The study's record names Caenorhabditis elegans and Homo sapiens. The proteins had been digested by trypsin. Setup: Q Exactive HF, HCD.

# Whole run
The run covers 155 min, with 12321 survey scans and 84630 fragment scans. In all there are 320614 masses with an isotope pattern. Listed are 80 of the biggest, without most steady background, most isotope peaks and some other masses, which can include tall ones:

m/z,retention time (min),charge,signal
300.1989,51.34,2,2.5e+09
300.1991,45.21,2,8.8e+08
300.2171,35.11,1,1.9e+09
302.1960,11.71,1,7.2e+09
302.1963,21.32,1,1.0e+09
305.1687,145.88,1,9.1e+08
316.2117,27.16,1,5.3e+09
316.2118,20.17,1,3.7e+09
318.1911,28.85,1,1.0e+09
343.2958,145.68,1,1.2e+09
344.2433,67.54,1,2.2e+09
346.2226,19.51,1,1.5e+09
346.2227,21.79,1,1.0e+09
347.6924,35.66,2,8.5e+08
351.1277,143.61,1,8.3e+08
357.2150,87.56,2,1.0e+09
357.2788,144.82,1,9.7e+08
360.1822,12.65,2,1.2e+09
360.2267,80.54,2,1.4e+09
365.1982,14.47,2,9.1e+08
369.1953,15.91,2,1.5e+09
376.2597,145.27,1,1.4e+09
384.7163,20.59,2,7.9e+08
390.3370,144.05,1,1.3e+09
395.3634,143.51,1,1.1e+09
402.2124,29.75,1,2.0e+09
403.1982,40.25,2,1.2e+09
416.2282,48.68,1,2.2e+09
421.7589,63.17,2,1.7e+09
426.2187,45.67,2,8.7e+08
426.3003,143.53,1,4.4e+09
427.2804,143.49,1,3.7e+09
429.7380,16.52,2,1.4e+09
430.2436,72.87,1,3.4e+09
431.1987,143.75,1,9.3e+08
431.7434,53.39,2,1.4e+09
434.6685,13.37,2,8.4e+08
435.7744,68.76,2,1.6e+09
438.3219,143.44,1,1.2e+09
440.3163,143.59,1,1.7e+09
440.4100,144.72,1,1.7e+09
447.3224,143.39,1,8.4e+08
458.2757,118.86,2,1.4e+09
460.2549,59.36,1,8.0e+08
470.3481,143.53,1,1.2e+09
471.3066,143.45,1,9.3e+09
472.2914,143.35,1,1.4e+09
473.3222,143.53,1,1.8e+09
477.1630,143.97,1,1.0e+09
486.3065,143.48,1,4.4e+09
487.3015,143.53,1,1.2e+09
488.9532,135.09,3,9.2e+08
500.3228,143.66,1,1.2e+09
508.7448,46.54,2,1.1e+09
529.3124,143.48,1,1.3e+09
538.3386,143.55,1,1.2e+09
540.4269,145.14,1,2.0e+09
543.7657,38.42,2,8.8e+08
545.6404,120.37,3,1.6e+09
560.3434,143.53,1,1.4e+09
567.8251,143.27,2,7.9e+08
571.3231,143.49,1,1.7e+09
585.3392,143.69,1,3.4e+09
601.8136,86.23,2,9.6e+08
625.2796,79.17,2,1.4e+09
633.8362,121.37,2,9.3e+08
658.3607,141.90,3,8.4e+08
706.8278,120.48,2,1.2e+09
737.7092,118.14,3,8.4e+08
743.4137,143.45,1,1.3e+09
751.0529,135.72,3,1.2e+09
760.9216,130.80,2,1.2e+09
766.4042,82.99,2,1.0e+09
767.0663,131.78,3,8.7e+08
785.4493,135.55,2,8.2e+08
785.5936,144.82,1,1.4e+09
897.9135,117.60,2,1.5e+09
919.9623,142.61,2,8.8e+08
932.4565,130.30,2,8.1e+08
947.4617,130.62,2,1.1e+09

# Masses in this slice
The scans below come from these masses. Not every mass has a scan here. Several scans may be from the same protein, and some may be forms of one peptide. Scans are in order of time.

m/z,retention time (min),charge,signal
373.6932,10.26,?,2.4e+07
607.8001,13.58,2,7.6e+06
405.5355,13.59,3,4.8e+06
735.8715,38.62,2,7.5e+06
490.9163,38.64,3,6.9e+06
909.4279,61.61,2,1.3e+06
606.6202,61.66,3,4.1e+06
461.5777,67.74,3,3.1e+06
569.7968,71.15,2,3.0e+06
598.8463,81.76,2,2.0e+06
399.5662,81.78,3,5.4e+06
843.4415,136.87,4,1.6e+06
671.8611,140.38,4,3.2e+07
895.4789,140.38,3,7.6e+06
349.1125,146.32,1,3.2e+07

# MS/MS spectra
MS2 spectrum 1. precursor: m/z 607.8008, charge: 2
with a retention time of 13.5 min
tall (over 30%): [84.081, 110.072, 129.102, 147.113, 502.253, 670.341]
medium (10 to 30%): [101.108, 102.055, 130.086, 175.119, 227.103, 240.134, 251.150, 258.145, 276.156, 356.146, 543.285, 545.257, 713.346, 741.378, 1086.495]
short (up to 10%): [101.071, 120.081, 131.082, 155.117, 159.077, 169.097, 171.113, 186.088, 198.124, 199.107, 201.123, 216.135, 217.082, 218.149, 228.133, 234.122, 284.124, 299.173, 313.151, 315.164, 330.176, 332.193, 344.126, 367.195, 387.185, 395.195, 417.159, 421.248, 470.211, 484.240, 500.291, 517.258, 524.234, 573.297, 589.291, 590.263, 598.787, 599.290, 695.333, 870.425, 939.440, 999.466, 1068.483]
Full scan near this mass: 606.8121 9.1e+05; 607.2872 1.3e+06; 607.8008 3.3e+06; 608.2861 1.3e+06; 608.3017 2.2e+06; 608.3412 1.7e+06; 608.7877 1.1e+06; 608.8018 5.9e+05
Leading candidate: KSEEAPAPEEK (confidence 99%)
From: AT hook Transcription Factor family (attf-2, O17406)
Fragment annotation: y1 at 147.113 | y2 at 276.156 | y4 at 502.253 | y6 at 670.341 | y7 at 741.378 | y8 at 870.425 | y9 at 999.466 | y10 at 1086.495 | b2 at 216.135 | b5 at 545.257 | b7 at 713.346 | b9 at 939.440 | b10 at 1068.483 | y1-H2O at 129.102 | y1-NH3 at 130.086 | y2-H2O at 258.145 | y3-H2O at 387.185 | y4-H2O at 484.240 | b2-H2O at 198.124 | b2-NH3 at 199.107 | b7-H2O at 695.333 | a1 at 101.108 | parent-NH3++ at 599.290 | int(AP) at 169.097 | int(SE) at 217.082 | int(PE) at 227.103 | int(APA) at 240.134 | int(PEE) at 356.146 | int(PAPE) at 395.195 | int(SEEA) at 417.159 | int(PAPEE) at 524.234 | imm. K-NH3 at 84.081 | imm. E at 102.055

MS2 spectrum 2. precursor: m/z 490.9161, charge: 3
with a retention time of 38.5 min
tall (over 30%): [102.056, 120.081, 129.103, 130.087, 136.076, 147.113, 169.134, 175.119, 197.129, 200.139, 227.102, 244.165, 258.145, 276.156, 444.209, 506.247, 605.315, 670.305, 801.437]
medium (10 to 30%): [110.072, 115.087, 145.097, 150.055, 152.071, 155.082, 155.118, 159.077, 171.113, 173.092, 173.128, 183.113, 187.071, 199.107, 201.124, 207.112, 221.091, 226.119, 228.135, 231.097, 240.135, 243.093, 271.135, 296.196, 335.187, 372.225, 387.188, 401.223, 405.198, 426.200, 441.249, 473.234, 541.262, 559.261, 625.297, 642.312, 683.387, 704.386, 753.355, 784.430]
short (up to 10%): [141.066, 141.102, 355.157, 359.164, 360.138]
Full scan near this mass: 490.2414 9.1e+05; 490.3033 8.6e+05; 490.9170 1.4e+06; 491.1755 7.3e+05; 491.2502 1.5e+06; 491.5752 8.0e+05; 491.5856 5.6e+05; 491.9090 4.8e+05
Leading candidate: KEDAPEPVVTEEK (confidence 99%)
From: AT hook Transcription Factor family (attf-2, O17406)
Fragment annotation: y1 at 147.113 | y2 at 276.156 | y3 at 405.198 | y4 at 506.247 | y5 at 605.315 | y6 at 704.386 | y7 at 801.437 | y7++ at 401.223 | b2 at 258.145 | b4 at 444.209 | b5 at 541.262 | b5++ at 271.135 | b6 at 670.305 | y1-H2O at 129.103 | y1-NH3 at 130.087 | y3-H2O at 387.188 | b2-H2O at 240.135 | b4-H2O at 426.200 | a6 at 642.312 | int(DA-CO) at 159.077 | int(PV-CO) at 169.134 | int(VT-CO) at 173.128 | int(VT-H2O) at 183.113 | int(DA) at 187.071 | int(PV) at 197.129 | int(PE-CO) at 199.107 | int(VT) at 201.124 | int(PE) at 227.102 | int(TE) at 231.097 | int(PVV) at 296.196 | int(TEE) at 360.138 | imm. E at 102.056

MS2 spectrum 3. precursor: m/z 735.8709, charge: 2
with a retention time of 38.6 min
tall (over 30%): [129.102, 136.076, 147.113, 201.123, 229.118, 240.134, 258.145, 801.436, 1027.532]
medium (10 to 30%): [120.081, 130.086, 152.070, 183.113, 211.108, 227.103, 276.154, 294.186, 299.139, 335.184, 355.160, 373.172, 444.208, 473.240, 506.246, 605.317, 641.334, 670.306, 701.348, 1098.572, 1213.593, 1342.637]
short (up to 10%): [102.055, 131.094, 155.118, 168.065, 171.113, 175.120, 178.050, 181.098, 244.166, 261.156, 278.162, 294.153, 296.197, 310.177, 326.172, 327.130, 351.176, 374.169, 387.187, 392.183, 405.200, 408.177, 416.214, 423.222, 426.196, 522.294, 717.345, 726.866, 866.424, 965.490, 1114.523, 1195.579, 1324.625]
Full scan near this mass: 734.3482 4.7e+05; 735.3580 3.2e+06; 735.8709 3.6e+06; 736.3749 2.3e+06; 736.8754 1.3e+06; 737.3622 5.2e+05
Same neutral mass as scan 2, at another charge and at about the same time. Recurring here: scan 2's b4, b6, y1, y2, y3, y4, y5 and y7.
Leading candidate: KEDAPEPVVTEEK (confidence 99%)
From: AT hook Transcription Factor family (attf-2, O17406)
Fragment annotation: y1 at 147.113 | y2 at 276.154 | y3 at 405.200 | y4 at 506.246 | y5 at 605.317 | y7 at 801.436 | y9 at 1027.532 | y10 at 1098.572 | y11 at 1213.593 | y12 at 1342.637 | b2 at 258.145 | b3 at 373.172 | b4 at 444.208 | b6 at 670.306 | b8 at 866.424 | b9 at 965.490 | b11 at 1195.579 | b12 at 1324.625 | y1-H2O at 129.102 | y1-NH3 at 130.086 | y3-H2O at 387.187 | b2-H2O at 240.134 | b3-H2O at 355.160 | b4-H2O at 426.196 | a4 at 416.214 | parent-H2O++ at 726.866 | int(VT-H2O) at 183.113 | int(VT) at 201.123 | int(PE) at 227.103 | int(PVV) at 296.197 | int(EPV) at 326.172 | int(PEPV) at 423.222 | int(PEPVV) at 522.294 | imm. E at 102.055

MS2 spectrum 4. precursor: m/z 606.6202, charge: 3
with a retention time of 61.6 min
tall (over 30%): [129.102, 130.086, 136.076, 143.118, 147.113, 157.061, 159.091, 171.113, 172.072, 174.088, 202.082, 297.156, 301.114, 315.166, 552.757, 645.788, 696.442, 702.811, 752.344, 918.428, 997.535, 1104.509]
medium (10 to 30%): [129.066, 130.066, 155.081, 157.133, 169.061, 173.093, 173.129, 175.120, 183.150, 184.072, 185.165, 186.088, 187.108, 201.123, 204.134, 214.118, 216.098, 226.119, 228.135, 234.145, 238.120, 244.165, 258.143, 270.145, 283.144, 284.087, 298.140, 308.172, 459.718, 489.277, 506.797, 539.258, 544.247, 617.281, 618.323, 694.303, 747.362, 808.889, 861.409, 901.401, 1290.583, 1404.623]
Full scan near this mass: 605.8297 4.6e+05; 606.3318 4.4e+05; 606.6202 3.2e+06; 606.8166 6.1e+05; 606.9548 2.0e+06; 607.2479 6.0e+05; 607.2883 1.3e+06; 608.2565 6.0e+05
Leading candidate: NSLVNGEWGNEEREGK (confidence 99%)
From: 32 kDa beta-galactoside-binding lectin lec-3 (lec-3, Q09581)
Fragment annotation: y1 at 147.113 | y2 at 204.134 | y4 at 489.277 | y5 at 618.323 | y6 at 747.362 | y7 at 861.409 | y8 at 918.428 | y8++ at 459.718 | y9 at 1104.509 | y9++ at 552.757 | y10++ at 617.281 | y11 at 1290.583 | y11++ at 645.788 | y12 at 1404.623 | y12++ at 702.811 | y13++ at 752.344 | y14++ at 808.889 | b2 at 202.082 | b3 at 315.166 | y1-H2O at 129.102 | y1-NH3 at 130.086 | y2-NH3 at 187.108 | y8-NH3 at 901.401 | y9-NH3++ at 544.247 | y12-NH3++ at 694.303 | b2-H2O at 184.072 | b3-H2O at 297.156 | b3-NH3 at 298.140 | a2 at 174.088 | int(NG) at 172.072 | int(SL-CO) at 173.129 | int(SL) at 201.123 | int(VN) at 214.118 | int(NGE) at 301.114 | imm. W at 159.091

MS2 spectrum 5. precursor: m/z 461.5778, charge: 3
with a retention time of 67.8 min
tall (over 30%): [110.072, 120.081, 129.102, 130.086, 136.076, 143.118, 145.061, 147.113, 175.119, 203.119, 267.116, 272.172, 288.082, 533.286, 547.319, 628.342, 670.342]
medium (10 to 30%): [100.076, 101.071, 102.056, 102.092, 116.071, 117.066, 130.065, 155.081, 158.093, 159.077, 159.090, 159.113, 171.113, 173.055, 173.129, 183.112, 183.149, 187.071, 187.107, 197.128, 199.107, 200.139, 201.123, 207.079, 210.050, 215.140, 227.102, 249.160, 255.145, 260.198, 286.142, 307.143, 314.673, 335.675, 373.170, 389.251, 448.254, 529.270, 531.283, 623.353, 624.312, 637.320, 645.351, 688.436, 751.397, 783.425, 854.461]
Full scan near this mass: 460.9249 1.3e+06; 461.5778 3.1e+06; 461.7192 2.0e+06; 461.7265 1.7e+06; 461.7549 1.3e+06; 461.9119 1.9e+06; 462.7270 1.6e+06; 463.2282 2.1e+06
Leading candidate: KN[Deamidated]GDIALHFNPR (confidence 95%)
From: 32 kDa beta-galactoside-binding lectin lec-3 (lec-3, Q09581)
Fragment annotation: y1 at 175.119 | y2 at 272.172 | y4 at 533.286 | y5 at 670.342 | y5++ at 335.675 | y6 at 783.425 | y7 at 854.461 | y1-NH3 at 158.093 | y2-NH3 at 255.145 | b2-NH3 at 227.102 | int(GDI) at 286.142 | int(N[Deamidated]GD) at 288.082 | imm. H at 110.072 | imm. F at 120.081

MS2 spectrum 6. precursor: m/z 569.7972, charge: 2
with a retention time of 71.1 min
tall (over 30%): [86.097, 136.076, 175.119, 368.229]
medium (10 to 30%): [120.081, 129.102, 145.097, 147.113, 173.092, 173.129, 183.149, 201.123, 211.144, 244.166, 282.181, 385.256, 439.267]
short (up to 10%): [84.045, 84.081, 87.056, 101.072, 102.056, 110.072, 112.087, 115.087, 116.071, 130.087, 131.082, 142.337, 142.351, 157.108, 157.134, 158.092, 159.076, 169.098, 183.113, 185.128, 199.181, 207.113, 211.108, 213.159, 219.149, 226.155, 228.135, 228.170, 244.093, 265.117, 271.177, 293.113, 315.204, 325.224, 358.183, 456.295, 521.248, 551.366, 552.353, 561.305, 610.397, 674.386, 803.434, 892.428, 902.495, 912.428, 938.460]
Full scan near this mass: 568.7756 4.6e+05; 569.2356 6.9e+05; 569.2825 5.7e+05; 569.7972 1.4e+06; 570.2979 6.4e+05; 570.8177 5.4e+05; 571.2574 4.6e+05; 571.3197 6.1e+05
Leading candidate: TAYEIVM[Oxidation]APK (confidence 99%)
From: Ground-like domain-containing protein (grd-3, Q9TYW7)
Fragment annotation: y1 at 147.113 | y2 at 244.166 | y3 at 315.204 | y5 at 561.305 | y6 at 674.386 | y7 at 803.434 | b2 at 173.092 | y1-H2O at 129.102 | y1-NH3 at 130.087 | y2-H2O at 226.155 | y6-CH4SO at 610.397 | y8-CH4SO at 902.495 | a2 at 145.097 | imm. E-H2O at 84.045 | imm. K-NH3 at 84.081 | imm. L/I at 86.097 | imm. E at 102.056 | imm. Y at 136.076

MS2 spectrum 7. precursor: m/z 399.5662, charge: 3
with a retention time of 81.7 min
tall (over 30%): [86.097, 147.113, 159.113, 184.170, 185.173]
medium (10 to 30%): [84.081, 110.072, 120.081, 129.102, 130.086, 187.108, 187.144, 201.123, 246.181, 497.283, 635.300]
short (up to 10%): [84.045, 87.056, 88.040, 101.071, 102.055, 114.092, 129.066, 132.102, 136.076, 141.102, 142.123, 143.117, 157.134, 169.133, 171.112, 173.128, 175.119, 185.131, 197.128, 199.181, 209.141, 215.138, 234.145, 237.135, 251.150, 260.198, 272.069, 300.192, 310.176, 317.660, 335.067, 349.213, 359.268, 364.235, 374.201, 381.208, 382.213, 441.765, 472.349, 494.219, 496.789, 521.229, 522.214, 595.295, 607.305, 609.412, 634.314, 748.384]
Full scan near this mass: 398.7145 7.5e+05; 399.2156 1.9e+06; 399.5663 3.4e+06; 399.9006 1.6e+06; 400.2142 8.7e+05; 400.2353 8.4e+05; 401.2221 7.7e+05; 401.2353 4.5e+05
Leading candidate: SVQC[Carbamidomethyl]LHLLVK (confidence 99%)
From: Peptidyl-prolyl cis-trans isomerase (pinn-1, Q9N492)
Fragment annotation: y1 at 147.113 | y2 at 246.181 | y3 at 359.268 | y4 at 472.349 | y5 at 609.412 | y7++ at 441.765 | b2 at 187.108 | y1-H2O at 129.102 | y1-NH3 at 130.086 | y8-NH3++ at 497.283 | a2 at 159.113 | int(LHL) at 364.235 | imm. Q-NH3 at 84.045 | imm. K-NH3 at 84.081 | imm. L/I at 86.097 | imm. Q at 101.071 | imm. H at 110.072

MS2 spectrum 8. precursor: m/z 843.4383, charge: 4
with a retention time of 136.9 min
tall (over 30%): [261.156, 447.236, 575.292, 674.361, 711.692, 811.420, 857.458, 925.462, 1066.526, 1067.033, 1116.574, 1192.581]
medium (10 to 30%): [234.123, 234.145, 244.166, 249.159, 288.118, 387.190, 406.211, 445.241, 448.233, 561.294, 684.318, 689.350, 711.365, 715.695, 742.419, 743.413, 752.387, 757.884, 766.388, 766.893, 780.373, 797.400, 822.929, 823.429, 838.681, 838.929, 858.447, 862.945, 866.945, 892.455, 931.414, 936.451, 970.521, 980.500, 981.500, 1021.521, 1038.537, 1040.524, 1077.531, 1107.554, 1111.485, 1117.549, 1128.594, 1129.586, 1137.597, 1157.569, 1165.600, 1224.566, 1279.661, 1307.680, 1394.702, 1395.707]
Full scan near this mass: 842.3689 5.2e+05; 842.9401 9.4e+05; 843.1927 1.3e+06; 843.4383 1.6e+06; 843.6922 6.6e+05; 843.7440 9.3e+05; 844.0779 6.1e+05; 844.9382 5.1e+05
Leading candidate: NFEHRIPLNSVSHLSIDGDVVLNHVQWGGK at M+3 (confidence 95%)
From: 32 kDa beta-galactoside-binding lectin lec-3 (lec-3, Q09581)
Fragment annotation: y3 at 261.156 | y4 at 447.236 | y5 at 575.292 | y6 at 674.361 | y7 at 811.420 | y7++ at 406.211 | y8 at 925.462 | y9 at 1038.537 | y10 at 1137.597 | b5 at 684.318 | b6 at 797.400 | b9++ at 561.294 | b11 at 1307.680 | b12 at 1394.702 | b13++ at 766.388 | b14++ at 822.929 | b17++ at 980.500 | b19++ at 1066.526 | b19+++ at 711.365 | b21++ at 1165.600 | y9-NH3 at 1021.521 | b6-NH3 at 780.373 | b12-NH3++ at 689.350 | b13-NH3++ at 757.884 | b20-NH3++ at 1107.554 | a2 at 234.123 | b13++ M+1 at 766.893 | b14++ M+1 at 823.429 | b19++ M+1 at 1067.033 | b12 M+1 at 1395.707

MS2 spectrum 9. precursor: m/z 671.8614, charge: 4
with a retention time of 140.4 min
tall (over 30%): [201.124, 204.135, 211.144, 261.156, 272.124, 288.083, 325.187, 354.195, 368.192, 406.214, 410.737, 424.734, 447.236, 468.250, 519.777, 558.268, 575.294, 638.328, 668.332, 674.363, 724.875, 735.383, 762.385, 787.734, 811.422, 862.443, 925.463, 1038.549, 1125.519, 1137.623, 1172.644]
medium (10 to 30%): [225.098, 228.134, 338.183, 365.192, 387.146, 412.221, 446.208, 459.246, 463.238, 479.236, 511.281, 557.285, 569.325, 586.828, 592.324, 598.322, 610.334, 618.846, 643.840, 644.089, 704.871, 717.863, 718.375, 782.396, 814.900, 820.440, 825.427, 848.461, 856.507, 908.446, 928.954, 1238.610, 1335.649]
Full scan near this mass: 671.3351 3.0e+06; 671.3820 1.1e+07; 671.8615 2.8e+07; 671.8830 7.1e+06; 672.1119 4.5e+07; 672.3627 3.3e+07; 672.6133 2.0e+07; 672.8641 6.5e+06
Leading candidate: IPLNSVSHLSIDGDVVLNHVQWGGK (confidence 99%)
From: 32 kDa beta-galactoside-binding lectin lec-3 (lec-3, Q09581)
Fragment annotation: y2 at 204.135 | y3 at 261.156 | y4 at 447.236 | y5 at 575.294 | y6 at 674.363 | y7 at 811.422 | y7++ at 406.214 | y8 at 925.463 | y8++ at 463.238 | y9 at 1038.549 | y9++ at 519.777 | y10 at 1137.623 | y11++ at 618.846 | y13++ at 704.871 | y14++ at 762.385 | y16++ at 862.443 | y22+++ at 787.734 | y23+++ at 825.427 | b2 at 211.144 | b8 at 848.461 | b8++ at 424.734 | b14++ at 724.875 | y5-NH3 at 558.268 | y8-NH3 at 908.446 | y11-NH3++ at 610.334 | int(LS) at 201.124 | int(SH) at 225.098 | int(LN) at 228.134 | int(GDV) at 272.124 | int(DGD) at 288.083 | int(PLN) at 325.187 | int(SHL) at 338.183 | int(LNH) at 365.192 | int(PLNS) at 412.221 | int(NHVQ) at 479.236 | int(PLNSVS) at 598.322

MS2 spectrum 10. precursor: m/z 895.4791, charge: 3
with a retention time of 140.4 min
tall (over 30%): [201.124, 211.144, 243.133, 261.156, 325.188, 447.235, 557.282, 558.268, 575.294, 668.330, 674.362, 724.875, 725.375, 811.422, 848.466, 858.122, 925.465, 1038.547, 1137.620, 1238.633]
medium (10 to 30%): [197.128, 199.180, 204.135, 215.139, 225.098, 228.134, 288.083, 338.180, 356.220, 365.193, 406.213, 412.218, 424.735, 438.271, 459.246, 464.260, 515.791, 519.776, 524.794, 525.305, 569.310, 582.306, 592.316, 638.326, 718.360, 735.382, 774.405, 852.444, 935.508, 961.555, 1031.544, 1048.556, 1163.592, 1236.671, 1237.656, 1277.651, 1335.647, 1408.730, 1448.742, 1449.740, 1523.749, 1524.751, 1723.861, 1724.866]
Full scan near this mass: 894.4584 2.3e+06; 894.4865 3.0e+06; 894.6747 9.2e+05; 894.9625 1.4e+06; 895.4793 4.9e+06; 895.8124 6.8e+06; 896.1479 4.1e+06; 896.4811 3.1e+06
Same neutral mass as scan 9, at another charge and at about the same time. Recurring here: scan 9's y5, y6, y7, y7++, y8, y9, y9++ and y10.
Leading candidate: IPLNSVSHLSIDGDVVLNHVQWGGK (confidence 99%)
From: 32 kDa beta-galactoside-binding lectin lec-3 (lec-3, Q09581)
Fragment annotation: y2 at 204.135 | y3 at 261.156 | y4 at 447.235 | y5 at 575.294 | y6 at 674.362 | y7 at 811.422 | y7++ at 406.213 | y8 at 925.465 | y9 at 1038.547 | y9++ at 519.776 | y10 at 1137.620 | y10++ at 569.310 | y11 at 1236.671 | y13 at 1408.730 | y14 at 1523.749 | y16 at 1723.861 | y23++ at 1237.656 | b2 at 211.144 | b4 at 438.271 | b5 at 525.305 | b8 at 848.466 | b8++ at 424.735 | b9 at 961.555 | b10++ at 524.794 | b14 at 1448.742 | b14++ at 724.875 | b15++ at 774.405 | y5-NH3 at 558.268 | y24-NH3++ at 1277.651 | b10-NH3 at 1031.544 | b10-H2O++ at 515.791 | int(LS) at 201.124 | int(SH) at 225.098 | int(LN) at 228.134 | int(DGD) at 288.083 | int(PLN) at 325.188 | int(SHL) at 338.180 | int(LNH) at 365.193 | int(PLNS) at 412.218 | int(VLNH) at 464.260 | b14++ M+1 at 725.375 | b14 M+1 at 1449.740 | y14 M+1 at 1524.751 | y16 M+1 at 1724.866

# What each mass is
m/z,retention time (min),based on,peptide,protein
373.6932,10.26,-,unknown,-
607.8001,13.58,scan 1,KSEEAPAPEEK,attf-2
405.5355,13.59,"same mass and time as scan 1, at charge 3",KSEEAPAPEEK,attf-2
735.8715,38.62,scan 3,KEDAPEPVVTEEK,attf-2
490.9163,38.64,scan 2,KEDAPEPVVTEEK,attf-2
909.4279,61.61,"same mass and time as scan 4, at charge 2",NSLVNGEWGNEEREGK,lec-3
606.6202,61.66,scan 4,NSLVNGEWGNEEREGK,lec-3
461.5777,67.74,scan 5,KN[Deamidated]GDIALHFNPR,lec-3
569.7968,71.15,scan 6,TAYEIVM[Oxidation]APK,grd-3
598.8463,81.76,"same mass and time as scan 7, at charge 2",SVQC[Carbamidomethyl]LHLLVK,pinn-1
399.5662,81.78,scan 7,SVQC[Carbamidomethyl]LHLLVK,pinn-1
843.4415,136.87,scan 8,NFEHRIPLNSVSHLSIDGDVVLNHVQWGGK at M+3,lec-3
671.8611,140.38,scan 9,IPLNSVSHLSIDGDVVLNHVQWGGK,lec-3
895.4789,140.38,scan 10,IPLNSVSHLSIDGDVVLNHVQWGGK,lec-3
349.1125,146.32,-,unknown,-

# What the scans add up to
- Scans 1, 2 and 3: 2 peptides of AT hook Transcription Factor family (attf-2, O17406). These scans cover residues 113-136 of its 415 residues.
- Scans 4, 5, 8, 9 and 10: 4 peptides of 32 kDa beta-galactoside-binding lectin lec-3 (lec-3, Q09581). These scans cover residues 115-144, 185-196 and 217-232 of its 297 residues.